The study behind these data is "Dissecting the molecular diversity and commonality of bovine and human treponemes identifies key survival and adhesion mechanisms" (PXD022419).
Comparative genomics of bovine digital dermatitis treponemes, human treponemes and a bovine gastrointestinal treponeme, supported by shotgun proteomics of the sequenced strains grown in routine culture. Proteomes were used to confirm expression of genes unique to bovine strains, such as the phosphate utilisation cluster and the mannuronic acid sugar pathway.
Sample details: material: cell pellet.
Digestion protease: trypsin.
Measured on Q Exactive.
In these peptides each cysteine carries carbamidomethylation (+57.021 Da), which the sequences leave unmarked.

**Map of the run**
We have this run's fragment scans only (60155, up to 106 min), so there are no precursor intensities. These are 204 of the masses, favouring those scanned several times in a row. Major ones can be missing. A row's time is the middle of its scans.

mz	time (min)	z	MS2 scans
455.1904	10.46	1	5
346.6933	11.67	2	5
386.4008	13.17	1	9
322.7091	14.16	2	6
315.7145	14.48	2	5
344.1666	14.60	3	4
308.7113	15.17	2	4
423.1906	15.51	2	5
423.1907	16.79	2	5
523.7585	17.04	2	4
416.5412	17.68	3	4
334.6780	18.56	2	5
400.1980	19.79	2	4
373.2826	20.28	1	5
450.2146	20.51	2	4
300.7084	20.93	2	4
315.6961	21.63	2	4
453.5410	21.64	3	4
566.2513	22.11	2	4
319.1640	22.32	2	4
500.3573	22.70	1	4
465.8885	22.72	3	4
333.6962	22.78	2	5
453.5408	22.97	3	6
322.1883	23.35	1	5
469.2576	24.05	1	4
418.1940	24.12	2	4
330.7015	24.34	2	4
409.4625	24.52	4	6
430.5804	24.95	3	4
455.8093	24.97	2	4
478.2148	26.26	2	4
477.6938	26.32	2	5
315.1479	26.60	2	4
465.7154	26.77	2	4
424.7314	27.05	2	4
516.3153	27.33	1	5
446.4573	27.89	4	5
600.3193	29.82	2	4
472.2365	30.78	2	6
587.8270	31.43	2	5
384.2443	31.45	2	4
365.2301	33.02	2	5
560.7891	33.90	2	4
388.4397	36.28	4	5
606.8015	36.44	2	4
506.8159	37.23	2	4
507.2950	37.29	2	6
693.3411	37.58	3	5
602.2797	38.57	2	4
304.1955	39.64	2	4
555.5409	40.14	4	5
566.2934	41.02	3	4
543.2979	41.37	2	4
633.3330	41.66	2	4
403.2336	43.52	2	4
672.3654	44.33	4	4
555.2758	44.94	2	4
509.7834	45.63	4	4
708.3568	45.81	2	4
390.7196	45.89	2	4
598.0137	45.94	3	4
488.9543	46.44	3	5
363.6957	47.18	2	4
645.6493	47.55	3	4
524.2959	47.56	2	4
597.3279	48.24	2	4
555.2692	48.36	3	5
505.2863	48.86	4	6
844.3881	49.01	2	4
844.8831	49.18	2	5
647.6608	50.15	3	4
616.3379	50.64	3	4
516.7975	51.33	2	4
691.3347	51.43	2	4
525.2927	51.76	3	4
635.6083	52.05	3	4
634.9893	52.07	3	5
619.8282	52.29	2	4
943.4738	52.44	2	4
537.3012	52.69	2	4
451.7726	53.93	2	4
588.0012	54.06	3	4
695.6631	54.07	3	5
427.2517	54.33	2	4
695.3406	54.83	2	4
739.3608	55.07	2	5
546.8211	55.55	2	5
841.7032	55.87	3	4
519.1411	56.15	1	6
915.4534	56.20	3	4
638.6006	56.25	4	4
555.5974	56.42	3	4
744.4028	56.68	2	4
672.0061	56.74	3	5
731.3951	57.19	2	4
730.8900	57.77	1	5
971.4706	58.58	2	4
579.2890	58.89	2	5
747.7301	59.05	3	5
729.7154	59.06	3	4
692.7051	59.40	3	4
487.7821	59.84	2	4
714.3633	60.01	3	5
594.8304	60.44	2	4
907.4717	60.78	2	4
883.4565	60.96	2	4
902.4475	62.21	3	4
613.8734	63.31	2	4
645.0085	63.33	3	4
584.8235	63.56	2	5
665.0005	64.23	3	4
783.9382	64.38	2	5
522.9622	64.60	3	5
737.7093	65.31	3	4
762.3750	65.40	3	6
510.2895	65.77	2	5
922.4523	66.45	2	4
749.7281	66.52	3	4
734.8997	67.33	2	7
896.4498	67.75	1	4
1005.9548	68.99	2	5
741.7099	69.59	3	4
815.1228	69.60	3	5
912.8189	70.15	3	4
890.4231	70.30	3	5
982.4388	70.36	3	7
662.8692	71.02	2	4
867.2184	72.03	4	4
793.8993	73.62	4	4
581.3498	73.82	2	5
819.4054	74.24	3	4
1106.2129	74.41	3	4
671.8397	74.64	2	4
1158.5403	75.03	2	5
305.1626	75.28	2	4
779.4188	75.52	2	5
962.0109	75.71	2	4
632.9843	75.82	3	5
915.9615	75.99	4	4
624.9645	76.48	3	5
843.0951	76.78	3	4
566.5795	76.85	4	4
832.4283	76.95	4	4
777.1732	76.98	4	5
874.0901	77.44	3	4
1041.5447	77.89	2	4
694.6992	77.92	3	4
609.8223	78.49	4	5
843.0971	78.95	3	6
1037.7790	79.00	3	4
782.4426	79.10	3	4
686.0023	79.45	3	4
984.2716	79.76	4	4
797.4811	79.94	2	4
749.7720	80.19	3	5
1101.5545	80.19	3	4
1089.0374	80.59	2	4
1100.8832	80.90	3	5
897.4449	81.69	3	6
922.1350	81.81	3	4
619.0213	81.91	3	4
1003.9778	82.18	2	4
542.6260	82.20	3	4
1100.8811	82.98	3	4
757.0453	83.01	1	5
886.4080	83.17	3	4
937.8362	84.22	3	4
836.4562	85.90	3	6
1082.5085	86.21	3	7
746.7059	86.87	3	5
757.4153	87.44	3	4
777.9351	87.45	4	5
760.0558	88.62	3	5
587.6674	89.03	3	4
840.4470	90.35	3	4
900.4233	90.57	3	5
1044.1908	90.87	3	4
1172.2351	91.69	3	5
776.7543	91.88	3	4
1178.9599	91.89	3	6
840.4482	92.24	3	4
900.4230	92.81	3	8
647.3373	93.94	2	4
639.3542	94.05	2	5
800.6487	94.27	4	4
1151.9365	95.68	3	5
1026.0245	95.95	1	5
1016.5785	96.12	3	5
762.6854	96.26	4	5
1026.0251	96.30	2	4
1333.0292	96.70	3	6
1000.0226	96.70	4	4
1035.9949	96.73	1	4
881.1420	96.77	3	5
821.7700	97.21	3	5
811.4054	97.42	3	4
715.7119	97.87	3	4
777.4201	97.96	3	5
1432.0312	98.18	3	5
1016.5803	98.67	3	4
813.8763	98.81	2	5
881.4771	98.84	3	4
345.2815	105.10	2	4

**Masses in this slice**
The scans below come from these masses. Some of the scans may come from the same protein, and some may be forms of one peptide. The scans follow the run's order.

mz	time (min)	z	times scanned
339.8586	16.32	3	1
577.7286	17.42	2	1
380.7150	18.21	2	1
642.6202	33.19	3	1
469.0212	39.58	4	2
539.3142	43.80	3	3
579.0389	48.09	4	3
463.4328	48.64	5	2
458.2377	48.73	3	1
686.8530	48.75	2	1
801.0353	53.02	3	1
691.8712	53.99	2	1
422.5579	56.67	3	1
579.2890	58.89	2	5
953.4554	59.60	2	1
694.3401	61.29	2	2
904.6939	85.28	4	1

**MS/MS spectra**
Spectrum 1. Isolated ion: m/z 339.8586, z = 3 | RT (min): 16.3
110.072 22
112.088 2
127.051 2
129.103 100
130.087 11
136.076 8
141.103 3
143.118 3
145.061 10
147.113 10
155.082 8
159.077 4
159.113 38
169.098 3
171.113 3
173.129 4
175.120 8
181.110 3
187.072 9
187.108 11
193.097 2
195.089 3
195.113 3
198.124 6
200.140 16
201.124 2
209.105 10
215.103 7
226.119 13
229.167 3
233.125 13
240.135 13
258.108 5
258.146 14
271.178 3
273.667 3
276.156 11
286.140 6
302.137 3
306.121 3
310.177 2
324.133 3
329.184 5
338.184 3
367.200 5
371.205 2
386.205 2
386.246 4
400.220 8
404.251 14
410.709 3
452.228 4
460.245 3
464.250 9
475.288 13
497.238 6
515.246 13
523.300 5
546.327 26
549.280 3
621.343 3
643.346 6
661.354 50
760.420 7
Assigned peaks:
147.113,y1
276.156,y2
404.251,y3
475.288,y4
546.327,y5
273.667,y5^2
661.354,y6
760.420,y7
171.113,b2
258.146,b3
129.103,y1-H2O
130.087,y1-NH3
643.346,y6-H2O
240.135,b3-H2O
143.118,a2
258.108,internal DAA
271.178,internal AAK
286.140,internal VDA
302.137,internal SVD
329.184,internal AKE
386.205,internal DAAK
400.220,internal AAKE
Assignment: IGSVDAAKEK
Probability correct: 0.99
Likely co-fragmented peptide: HADKVPGYK (3+), giving b2 209.105, y2 310.177, b3 324.133, y3 367.200, b4 452.228, y4 464.250

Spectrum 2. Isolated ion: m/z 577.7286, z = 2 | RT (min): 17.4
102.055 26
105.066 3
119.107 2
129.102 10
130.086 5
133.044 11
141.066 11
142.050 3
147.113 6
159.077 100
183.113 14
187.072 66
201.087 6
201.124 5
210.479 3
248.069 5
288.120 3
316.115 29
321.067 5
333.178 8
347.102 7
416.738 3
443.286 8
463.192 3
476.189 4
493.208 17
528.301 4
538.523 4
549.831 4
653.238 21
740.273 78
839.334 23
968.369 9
Assigned peaks:
147.113,y1
333.178,y3
493.208,y4
653.238,y5
740.273,y6
839.334,y7
968.369,y8
187.072,b2
316.115,b3
129.102,y1-H2O
130.086,y1-NH3
476.189,y4-NH3
159.077,a2
288.120,a3
201.087,internal AE
248.069,internal SC
321.067,internal CC
347.102,internal CGE
102.055,immonium E
133.044,immonium C(cam)
Assignment: DAEVSCCGEK
Probability correct: 0.99

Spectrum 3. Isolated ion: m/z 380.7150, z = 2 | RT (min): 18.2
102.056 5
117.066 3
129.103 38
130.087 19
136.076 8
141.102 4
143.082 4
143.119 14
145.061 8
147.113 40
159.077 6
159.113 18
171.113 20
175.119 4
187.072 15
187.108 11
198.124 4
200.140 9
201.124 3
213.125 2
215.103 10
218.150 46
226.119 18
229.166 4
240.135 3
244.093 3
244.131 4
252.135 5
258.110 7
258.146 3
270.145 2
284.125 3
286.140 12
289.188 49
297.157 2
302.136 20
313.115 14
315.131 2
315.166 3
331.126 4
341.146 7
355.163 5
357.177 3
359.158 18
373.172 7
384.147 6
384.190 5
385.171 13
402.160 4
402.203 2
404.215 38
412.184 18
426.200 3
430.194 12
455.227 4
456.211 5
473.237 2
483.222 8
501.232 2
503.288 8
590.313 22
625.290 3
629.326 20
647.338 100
Against scan 1, this peptide measures about 257.14 Da lighter. Shared peaks include scan 1's b2, b3 and y1. Shifted by that mass: scan 1's y4 to 218.150 (y2 here), y5 to 289.188 (y3 here), y6 to 404.215 (y4 here), y7 to 503.288 (y5 here).
Assigned peaks:
147.113,y1
218.150,y2
289.188,y3
404.215,y4
503.288,y5
590.313,y6
647.338,y7
171.113,b2
258.146,b3
129.103,y1-H2O
130.087,y1-NH3
200.140,y2-H2O
201.124,y2-NH3
629.326,y7-H2O
315.166,y7-H2O^2
240.135,b3-H2O
143.119,a2
117.066,internal GS-CO
143.082,internal AA
145.061,internal GS
159.077,internal DA-CO
159.113,internal SV-CO
187.072,internal DA
187.108,internal SV
215.103,internal VD
226.119,internal GSV-H2O
244.131,internal GSV
258.110,internal DAA
284.125,internal SVD-H2O
286.140,internal VDA
302.136,internal SVD
357.177,internal VDAA
359.158,internal GSVD
373.172,internal SVDA
Assignment: IGSVDAAK
Probability correct: 0.99

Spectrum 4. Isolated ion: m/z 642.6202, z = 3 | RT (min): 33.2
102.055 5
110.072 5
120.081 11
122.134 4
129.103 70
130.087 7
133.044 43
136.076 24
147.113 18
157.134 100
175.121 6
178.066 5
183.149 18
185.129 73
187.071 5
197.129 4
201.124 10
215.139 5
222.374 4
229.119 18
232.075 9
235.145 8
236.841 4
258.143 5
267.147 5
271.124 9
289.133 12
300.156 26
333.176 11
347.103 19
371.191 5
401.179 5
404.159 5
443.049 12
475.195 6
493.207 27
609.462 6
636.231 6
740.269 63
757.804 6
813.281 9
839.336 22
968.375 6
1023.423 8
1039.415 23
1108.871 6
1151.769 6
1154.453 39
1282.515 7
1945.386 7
Against scan 2, this peptide measures about 771.40 Da heavier. Recurring here: scan 2's y1, y3, y4, y6, y7 and y8.
Assigned peaks:
147.113,y1
333.176,y3
493.207,y4
740.269,y6
839.336,y7
968.375,y8
1039.415,y9
1154.453,y10
185.129,b2
129.103,y1-H2O
130.087,y1-NH3
258.143,y2-H2O
475.195,y4-H2O
157.134,a2
187.071,internal DA
201.124,internal LD-CO
229.119,internal LD
232.075,internal AC
289.133,internal CK
300.156,internal ALD
347.103,internal DAC
371.191,internal ALDA
404.159,internal CKD
102.055,immonium E
133.044,immonium C(cam)
Assignment: IALDACKDAEVSCCGEK
Probability correct: 0.99

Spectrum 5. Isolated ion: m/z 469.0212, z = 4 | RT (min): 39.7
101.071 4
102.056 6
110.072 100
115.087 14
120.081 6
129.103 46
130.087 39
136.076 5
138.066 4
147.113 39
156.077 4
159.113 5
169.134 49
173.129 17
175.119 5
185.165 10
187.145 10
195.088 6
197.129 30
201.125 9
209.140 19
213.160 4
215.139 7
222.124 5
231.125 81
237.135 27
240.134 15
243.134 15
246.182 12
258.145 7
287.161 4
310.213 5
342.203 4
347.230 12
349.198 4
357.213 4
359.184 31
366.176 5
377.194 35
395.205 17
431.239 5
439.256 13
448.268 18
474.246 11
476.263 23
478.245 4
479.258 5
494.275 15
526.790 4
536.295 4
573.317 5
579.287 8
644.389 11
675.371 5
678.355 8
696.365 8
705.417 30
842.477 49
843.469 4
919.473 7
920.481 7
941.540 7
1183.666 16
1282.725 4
Assigned peaks:
147.113,y1
246.182,y2
347.230,y3
705.417,y7
842.477,y8
941.540,y9
1183.666,y11
1282.725,y12
258.145,b2
395.205,b3
494.275,b4
129.103,y1-H2O
130.087,y1-NH3
215.139,y4-NH3^2
526.790,y10-H2O^2
240.134,b2-H2O
377.194,b3-H2O
476.263,b4-H2O
573.317,b5-H2O
287.161,b5-H2O^2
102.056,a1
169.134,internal VP-CO
173.129,internal TV-CO
185.165,internal VI-CO
195.088,internal HG
197.129,internal VP
201.125,internal TV
209.140,internal HV-CO
213.160,internal VI
237.135,internal HV
243.134,internal IE
310.213,internal PVI
342.203,internal VIE
366.176,internal EVH
439.256,internal PVIE
110.072,immonium H
Assignment: EKHVPVIEVHGTTVTVK
Probability correct: 0.99

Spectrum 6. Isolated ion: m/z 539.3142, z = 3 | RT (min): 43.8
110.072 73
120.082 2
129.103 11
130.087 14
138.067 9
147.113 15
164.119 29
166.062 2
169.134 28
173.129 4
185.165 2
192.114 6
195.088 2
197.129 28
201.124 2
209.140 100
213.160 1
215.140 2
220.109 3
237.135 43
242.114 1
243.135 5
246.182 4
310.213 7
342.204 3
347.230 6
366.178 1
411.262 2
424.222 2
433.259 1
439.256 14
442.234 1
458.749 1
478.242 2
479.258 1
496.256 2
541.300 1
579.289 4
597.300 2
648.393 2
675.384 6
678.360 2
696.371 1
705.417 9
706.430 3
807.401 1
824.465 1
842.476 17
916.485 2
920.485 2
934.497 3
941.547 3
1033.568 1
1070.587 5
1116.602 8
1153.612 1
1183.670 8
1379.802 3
Against scan 5, the neutral mass is about 257.13 Da lighter. Recurring here: scan 5's y1, y2, y3, y7, y8, y9 and y11. Shifted by that mass: scan 5's b4 to 237.135 (b2 here).
Assigned peaks:
147.113,y1
246.182,y2
347.230,y3
648.393,y6
705.417,y7
842.476,y8
941.547,y9
1070.587,y10
1183.670,y11
1379.802,y13
237.135,b2
433.259,b4
675.384,b6
129.103,y1-H2O
130.087,y1-NH3
215.140,y4-NH3^2
824.465,y8-H2O
209.140,a2
169.134,internal VP-CO
173.129,internal TV-CO
185.165,internal VI-CO
195.088,internal HG
197.129,internal VP
201.124,internal TV
213.160,internal VI
243.135,internal IE
310.213,internal PVI
342.204,internal VIE
366.178,internal EVH
439.256,internal PVIE
110.072,immonium H
Assignment: HVPVIEVHGTTVTVK
Probability correct: 0.99

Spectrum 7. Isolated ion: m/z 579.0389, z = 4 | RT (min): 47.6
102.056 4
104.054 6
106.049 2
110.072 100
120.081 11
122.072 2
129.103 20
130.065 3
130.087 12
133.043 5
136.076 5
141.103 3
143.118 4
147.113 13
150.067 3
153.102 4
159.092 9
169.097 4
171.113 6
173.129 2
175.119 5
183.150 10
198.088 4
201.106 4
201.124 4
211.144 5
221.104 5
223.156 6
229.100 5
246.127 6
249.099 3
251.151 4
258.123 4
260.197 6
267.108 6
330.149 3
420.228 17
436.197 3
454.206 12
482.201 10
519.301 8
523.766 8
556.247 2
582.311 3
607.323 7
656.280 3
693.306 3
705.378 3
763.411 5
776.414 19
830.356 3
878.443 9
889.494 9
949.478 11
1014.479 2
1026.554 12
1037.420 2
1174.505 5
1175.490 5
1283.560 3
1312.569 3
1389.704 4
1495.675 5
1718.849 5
Assigned peaks:
147.113,y1
260.197,y2
420.228,y3
519.301,y4
705.378,y5
776.414,y6
889.494,y7
1026.554,y8
582.311,y9^2
1389.704,y11
1718.849,y14
171.113,b2
129.103,y1-H2O
130.087,y1-NH3
153.102,b2-H2O
143.118,a2
201.106,internal PM-CO
223.156,internal HI-CO
229.100,internal PM
249.099,internal EH-H2O
251.151,internal HI
258.123,internal AW
267.108,internal EH
330.149,internal PMT
556.247,internal PMTPE
693.306,internal PMTPEH
102.056,immonium E
104.054,immonium M
110.072,immonium H
133.043,immonium C(cam)
159.092,immonium W
Assignment: IGSAEHPMTPEHHIAWVCLK
Probability correct: 0.99

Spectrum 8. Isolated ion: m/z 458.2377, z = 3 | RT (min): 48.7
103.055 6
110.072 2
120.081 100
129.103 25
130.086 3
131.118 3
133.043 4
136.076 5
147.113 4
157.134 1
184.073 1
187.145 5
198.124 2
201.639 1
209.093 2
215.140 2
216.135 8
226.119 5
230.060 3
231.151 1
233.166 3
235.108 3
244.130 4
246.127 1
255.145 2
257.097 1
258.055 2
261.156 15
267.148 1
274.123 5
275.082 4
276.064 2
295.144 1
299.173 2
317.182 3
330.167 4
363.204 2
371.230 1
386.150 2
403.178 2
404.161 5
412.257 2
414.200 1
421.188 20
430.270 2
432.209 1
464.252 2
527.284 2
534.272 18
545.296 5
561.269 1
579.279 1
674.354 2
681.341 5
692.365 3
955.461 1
Assigned peaks:
147.113,y1
261.156,y2
421.188,y3
534.272,y4
681.341,y5
216.135,b2
317.182,b3
430.270,b4
545.296,b5
692.365,b6
129.103,y1-H2O
130.086,y1-NH3
244.130,y2-NH3
403.178,y3-H2O
404.161,y3-NH3
198.124,b2-H2O
299.173,b3-H2O
412.257,b4-H2O
527.284,b5-H2O
674.354,b6-H2O
187.145,internal TI-CO
215.140,internal TI
246.127,internal LC-CO
267.148,internal FF-CO
274.123,internal LC
275.082,internal CN
295.144,internal FF
330.167,internal TID
120.081,immonium F
133.043,immonium C(cam)
Assignment: SKTIDFFLCNK
Probability correct: 0.99

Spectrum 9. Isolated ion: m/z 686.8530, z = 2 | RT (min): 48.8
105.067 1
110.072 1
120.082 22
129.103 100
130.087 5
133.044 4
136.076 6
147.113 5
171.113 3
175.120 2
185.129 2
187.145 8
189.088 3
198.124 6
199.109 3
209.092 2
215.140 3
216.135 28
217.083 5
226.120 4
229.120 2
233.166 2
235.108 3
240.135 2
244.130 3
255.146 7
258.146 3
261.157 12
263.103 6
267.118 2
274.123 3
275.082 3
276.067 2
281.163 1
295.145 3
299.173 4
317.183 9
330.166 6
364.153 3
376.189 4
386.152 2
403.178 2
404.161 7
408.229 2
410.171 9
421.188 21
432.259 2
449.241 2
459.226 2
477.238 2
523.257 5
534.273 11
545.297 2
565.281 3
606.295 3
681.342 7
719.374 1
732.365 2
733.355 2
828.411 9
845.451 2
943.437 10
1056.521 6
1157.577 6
Same neutral mass as scan 8, at another charge and at about the same time. The peaks in common include scan 8's b2, b3, b5, y1, y2, y3, y4 and y5.
Assigned peaks:
147.113,y1
261.157,y2
421.188,y3
534.273,y4
681.342,y5
828.411,y6
943.437,y7
1056.521,y8
1157.577,y9
216.135,b2
317.183,b3
545.297,b5
129.103,y1-H2O
130.087,y1-NH3
244.130,y2-NH3
403.178,y3-H2O
404.161,y3-NH3
198.124,b2-H2O
199.109,b2-NH3
299.173,b3-H2O
187.145,internal TI-CO
215.140,internal TI
229.120,internal ID
235.108,internal DF-CO
263.103,internal DF
274.123,internal LC
275.082,internal CN
295.145,internal FF
330.166,internal TID
376.189,internal IDF
408.229,internal FFL
410.171,internal DFF
477.238,internal TIDF
523.257,internal IDFF
120.082,immonium F
133.044,immonium C(cam)
Assignment: SKTIDFFLCNK
Probability correct: 0.99

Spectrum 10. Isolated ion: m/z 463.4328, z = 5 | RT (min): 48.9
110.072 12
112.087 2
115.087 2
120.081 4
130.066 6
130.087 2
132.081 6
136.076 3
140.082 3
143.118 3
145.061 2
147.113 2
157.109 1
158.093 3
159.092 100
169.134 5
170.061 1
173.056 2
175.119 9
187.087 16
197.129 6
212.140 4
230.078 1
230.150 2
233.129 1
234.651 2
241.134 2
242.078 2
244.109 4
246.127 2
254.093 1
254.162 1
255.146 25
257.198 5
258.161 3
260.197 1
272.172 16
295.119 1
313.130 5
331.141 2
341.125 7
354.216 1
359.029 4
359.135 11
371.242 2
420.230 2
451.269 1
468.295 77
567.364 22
The same neutral mass as scan 7, in a different charge state. Shared peaks include scan 7's y1, y2 and y3.
Assigned peaks:
147.113,y1
260.197,y2
420.230,y3
130.087,y1-NH3
143.118,a2
230.150,a3
110.072,immonium H
159.092,immonium W
Assignment: IGSAEHPMTPEHHIAWVCLK
Probability correct: 0.60

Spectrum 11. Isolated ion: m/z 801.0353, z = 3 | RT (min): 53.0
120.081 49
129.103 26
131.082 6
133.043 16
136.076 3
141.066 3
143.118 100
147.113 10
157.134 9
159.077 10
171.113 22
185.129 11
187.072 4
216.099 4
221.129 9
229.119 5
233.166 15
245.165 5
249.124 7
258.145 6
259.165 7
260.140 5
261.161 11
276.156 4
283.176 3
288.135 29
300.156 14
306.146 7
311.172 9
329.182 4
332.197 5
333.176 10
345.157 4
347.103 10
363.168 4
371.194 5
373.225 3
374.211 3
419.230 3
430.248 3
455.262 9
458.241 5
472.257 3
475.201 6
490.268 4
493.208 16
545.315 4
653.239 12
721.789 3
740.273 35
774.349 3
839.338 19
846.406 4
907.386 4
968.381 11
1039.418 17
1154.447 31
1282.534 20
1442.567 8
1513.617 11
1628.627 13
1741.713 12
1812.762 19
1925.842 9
Compared with scan 4, the neutral mass is about 475.25 Da heavier. Shared peaks include that scan's y1, y3, y4, y6, y7, y8, y9 and y10.
Assigned peaks:
147.113,y1
276.156,y2
333.176,y3
493.208,y4
653.239,y5
740.273,y6
839.338,y7
968.381,y8
1039.418,y9
1154.447,y10
1282.534,y11
1442.567,y12
721.789,y12^2
1513.617,y13
1628.627,y14
1741.713,y15
1812.762,y16
1925.842,y17
171.113,b2
329.182,b4
129.103,y1-H2O
258.145,y2-H2O
475.201,y4-H2O
311.172,b4-H2O
458.241,b5-H2O
143.118,a2
131.082,internal GT-CO
141.066,internal GT-H2O
157.134,internal IA-CO
159.077,internal GT
185.129,internal IA
187.072,internal DA
221.129,internal TF-CO
229.119,internal LD
233.166,internal FI-CO
249.124,internal TF
261.161,internal FI
288.135,internal GTF-H2O
300.156,internal ALD
306.146,internal GTF
332.197,internal FIA
347.103,internal DAC
371.194,internal ALDA
419.230,internal IGTF
120.081,immonium F
133.043,immonium C(cam)
Assignment: GIGTFIALDACKDAEVSCCGEK
Probability correct: 0.99

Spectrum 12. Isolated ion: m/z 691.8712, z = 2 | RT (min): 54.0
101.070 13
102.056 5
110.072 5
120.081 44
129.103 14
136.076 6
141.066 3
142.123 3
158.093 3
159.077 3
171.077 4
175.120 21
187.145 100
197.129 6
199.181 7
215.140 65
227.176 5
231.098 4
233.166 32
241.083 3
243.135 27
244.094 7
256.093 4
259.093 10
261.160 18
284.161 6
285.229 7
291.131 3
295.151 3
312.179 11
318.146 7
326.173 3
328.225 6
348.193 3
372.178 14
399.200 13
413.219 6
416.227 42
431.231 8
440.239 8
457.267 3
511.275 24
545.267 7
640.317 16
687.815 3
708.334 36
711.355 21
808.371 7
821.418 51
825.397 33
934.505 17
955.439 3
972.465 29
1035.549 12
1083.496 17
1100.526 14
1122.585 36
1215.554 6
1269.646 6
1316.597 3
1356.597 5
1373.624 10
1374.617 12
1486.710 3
Assigned peaks:
175.120,y1
416.227,y4
545.267,y5
708.334,y6
821.418,y7
934.505,y8
1035.549,y9
1122.585,y10
1269.646,y11
261.160,b2
348.193,b3
158.093,y1-NH3
399.200,y4-NH3
431.231,b4-H2O
233.166,a2
102.056,immonium E
120.081,immonium F
136.076,immonium Y
Assignment: IFSTIIYEPGSR
Probability correct: 0.99
Likely co-fragmented peptide: TLLEEIGTDQFNAEAQHR (3+), giving b2 215.140, y2 312.179, b3 328.225, y3 440.239, b4 457.267, y4 511.275, y5 640.317, y6 711.355, y7 825.397, y8 972.465, y9 1100.526, y10 1215.554, y11 1316.597, y12 1373.624, y13 1486.710

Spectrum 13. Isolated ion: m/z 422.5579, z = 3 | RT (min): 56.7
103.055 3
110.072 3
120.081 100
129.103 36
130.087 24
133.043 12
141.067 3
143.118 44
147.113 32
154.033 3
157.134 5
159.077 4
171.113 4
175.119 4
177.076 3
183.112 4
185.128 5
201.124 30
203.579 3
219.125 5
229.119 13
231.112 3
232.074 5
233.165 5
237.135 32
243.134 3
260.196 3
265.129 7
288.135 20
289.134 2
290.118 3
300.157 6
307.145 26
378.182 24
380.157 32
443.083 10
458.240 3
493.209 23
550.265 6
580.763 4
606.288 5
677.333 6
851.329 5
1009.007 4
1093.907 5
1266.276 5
Relative to scan 11, the neutral mass is about 1135.43 Da lighter. The peaks in common include that scan's b2 and y1. Shifted by that mass: scan 11's y13 to 378.182 (y3 here), y15 to 606.288 (y5 here), y16 to 677.333 (y6 here).
Assigned peaks:
147.113,y1
307.145,y2
378.182,y3
493.209,y4
606.288,y5
677.333,y6
171.113,b2
129.103,y1-H2O
130.087,y1-NH3
289.134,y2-H2O
290.118,y2-NH3
458.240,b5-H2O
143.118,a2
141.067,internal GT-H2O
157.134,internal IA-CO
159.077,internal GT
185.128,internal IA
201.124,internal LD-CO
229.119,internal LD
232.074,internal AC
300.157,internal ALD
120.081,immonium F
133.043,immonium C(cam)
Assignment: GIGTFIALDACK
Probability correct: 0.99

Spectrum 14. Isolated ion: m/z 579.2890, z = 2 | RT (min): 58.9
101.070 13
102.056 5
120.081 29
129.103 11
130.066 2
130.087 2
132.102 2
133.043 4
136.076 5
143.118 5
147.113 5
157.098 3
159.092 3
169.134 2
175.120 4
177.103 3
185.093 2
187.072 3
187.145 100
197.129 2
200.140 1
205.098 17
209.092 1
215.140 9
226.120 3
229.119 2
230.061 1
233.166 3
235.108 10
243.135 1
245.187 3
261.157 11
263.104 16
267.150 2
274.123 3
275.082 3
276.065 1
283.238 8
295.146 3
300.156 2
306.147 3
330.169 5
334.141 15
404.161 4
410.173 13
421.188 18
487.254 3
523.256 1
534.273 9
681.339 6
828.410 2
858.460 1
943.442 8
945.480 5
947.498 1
Against scan 8, this peptide measures about 215.13 Da lighter. Recurring here: scan 8's y1, y2, y3, y4 and y5. Moved by the same mass: that scan's b4 to 215.140 (b2 here), b5 to 330.169 (b3 here).
Assigned peaks:
147.113,y1
261.157,y2
421.188,y3
534.273,y4
681.339,y5
828.410,y6
943.442,y7
215.140,b2
330.169,b3
129.103,y1-H2O
130.087,y1-NH3
404.161,y3-NH3
197.129,b2-H2O
187.145,a2
229.119,internal ID
235.108,internal DF-CO
263.104,internal DF
267.150,internal FF-CO
274.123,internal LC
275.082,internal CN
295.146,internal FF
410.173,internal DFF
523.256,internal IDFF
120.081,immonium F
133.043,immonium C(cam)
Assignment: TIDFFLCNK
Probability correct: 0.99

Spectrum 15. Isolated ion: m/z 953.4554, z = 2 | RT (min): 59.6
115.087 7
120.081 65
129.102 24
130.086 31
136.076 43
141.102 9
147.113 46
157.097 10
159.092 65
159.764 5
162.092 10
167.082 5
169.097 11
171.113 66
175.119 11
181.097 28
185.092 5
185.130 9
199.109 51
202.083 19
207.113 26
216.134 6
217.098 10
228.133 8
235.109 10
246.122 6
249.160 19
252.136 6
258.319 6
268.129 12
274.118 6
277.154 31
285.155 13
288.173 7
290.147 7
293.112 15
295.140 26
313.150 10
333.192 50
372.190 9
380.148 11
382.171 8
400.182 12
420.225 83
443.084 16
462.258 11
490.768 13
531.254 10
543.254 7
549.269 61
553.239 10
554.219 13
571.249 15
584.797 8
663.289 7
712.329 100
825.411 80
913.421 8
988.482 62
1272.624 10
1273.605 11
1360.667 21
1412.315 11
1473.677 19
Assigned peaks:
147.113,y1
333.192,y2
420.225,y3
549.269,y4
712.329,y5
825.411,y6
988.482,y7
1272.624,y10
1473.677,y12
235.109,b2
129.102,y1-H2O
130.086,y1-NH3
531.254,y4-H2O
217.098,b2-H2O
207.113,a2
157.097,internal SP-CO
167.082,internal SP-H2O
171.113,internal PT-CO
181.097,internal PT-H2O
185.092,internal SP
199.109,internal PT
202.083,internal NS
228.133,internal NI
246.122,internal SW-CO
249.160,internal IY-CO
274.118,internal SW
277.154,internal IY
285.155,internal GNI
293.112,internal YE
295.140,internal PTN-H2O
313.150,internal PTN
372.190,internal SGNI
380.148,internal YES
400.182,internal SPTN
571.249,internal PTNSGN
120.081,immonium F
136.076,immonium Y
159.092,immonium W
Assignment: FSPTNSGNIYLYESWK
Probability correct: 0.99

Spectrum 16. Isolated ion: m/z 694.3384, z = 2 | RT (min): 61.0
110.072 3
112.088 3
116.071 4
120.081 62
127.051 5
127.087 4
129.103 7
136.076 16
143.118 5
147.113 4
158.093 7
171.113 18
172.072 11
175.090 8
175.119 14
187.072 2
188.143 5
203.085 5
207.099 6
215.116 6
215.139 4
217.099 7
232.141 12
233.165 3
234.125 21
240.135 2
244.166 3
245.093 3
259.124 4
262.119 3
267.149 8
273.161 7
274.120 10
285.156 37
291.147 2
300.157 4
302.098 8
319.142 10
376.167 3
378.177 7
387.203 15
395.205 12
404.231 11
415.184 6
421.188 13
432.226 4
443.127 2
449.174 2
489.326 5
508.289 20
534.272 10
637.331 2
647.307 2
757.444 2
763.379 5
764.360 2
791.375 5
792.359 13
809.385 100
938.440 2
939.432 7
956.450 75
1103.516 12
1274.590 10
Assigned peaks:
175.119,y1
232.141,y2
395.205,y3
508.289,y4
637.331,y5
809.385,y7
956.450,y8
1103.516,y9
1274.590,y11
171.113,b2
285.156,b3
432.226,b4
158.093,y1-NH3
215.116,y2-NH3
378.177,y3-NH3
791.375,y7-H2O
792.359,y7-NH3
938.440,y8-H2O
939.432,y8-NH3
267.149,b3-H2O
143.118,a2
404.231,a4
172.072,internal GN
187.072,internal GE
234.125,internal NF-CO
262.119,internal NF
300.157,internal GEL
302.098,internal N(deam)GE
319.142,internal GNF
415.184,internal N(deam)GEL
112.088,immonium R-NH3
120.081,immonium F
136.076,immonium Y
Assignment: LGNFFN(deam)GELYGR
Probability correct: 0.90

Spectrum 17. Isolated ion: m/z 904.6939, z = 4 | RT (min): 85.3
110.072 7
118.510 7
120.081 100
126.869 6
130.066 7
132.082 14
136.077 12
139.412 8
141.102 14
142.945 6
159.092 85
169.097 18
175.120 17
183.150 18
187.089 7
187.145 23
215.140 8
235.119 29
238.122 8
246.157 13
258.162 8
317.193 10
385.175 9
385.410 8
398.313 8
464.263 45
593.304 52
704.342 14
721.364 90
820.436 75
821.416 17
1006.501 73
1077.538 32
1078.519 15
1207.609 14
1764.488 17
Assigned peaks:
175.120,y1
246.157,y2
317.193,y3
464.263,y4
593.304,y5
721.364,y6
820.436,y7
1006.501,y8
1077.538,y9
215.140,b2
704.342,y6-NH3
187.145,a2
141.102,internal PA-CO
169.097,internal PA
235.119,internal PH
385.175,internal PASE
110.072,immonium H
120.081,immonium F
159.092,immonium W
Assignment: ITDSPIGMIFPHVPLNDCFPASEAWVQEFAAR
Probability correct: 0.90

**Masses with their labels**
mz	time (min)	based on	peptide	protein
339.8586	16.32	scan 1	IGSVDAAKEK	dfx
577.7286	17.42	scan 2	DAEVSCCGEK	dfx
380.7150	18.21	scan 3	IGSVDAAK	dfx
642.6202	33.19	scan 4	IALDACKDAEVSCCGEK	dfx
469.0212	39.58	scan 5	EKHVPVIEVHGTTVTVK	dfx
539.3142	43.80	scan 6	HVPVIEVHGTTVTVK	dfx
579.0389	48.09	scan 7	IGSAEHPMTPEHHIAWVCLK	dfx
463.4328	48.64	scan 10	IGSAEHPMTPEHHIAWVCLK (uncertain)	dfx, if the peptide is right
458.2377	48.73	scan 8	SKTIDFFLCNK	dfx
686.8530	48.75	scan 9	SKTIDFFLCNK	dfx
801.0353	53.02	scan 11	GIGTFIALDACKDAEVSCCGEK	dfx
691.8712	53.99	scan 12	IFSTIIYEPGSR	lgt
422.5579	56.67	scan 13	GIGTFIALDACK	dfx
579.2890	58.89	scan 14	TIDFFLCNK	dfx
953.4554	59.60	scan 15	FSPTNSGNIYLYESWK	lgt
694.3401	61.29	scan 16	LGNFFN(deam)GELYGR	lgt
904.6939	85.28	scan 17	ITDSPIGMIFPHVPLNDCFPASEAWVQEFAAR	lgt

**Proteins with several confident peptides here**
- Scans 1, 2, 3, 4, 5, 6, 7, 8, 9, 11, 13 and 14: 11 peptides of Desulfoferrodoxin (dfx, A0A0B7GX85, Treponema phagedenis). These scans cover residues 2-34 and 40-84 of its 128 residues. Scan 10 may belong here too.
- Scans 12, 15, 16 and 17: 4 peptides of Phosphatidylglycerol--prolipoprotein diacylglyceryl transferase (lgt, A0A0B7GR49, Treponema phagedenis). These scans cover residues 80-91, 159-202 and 279-294 of its 340 residues.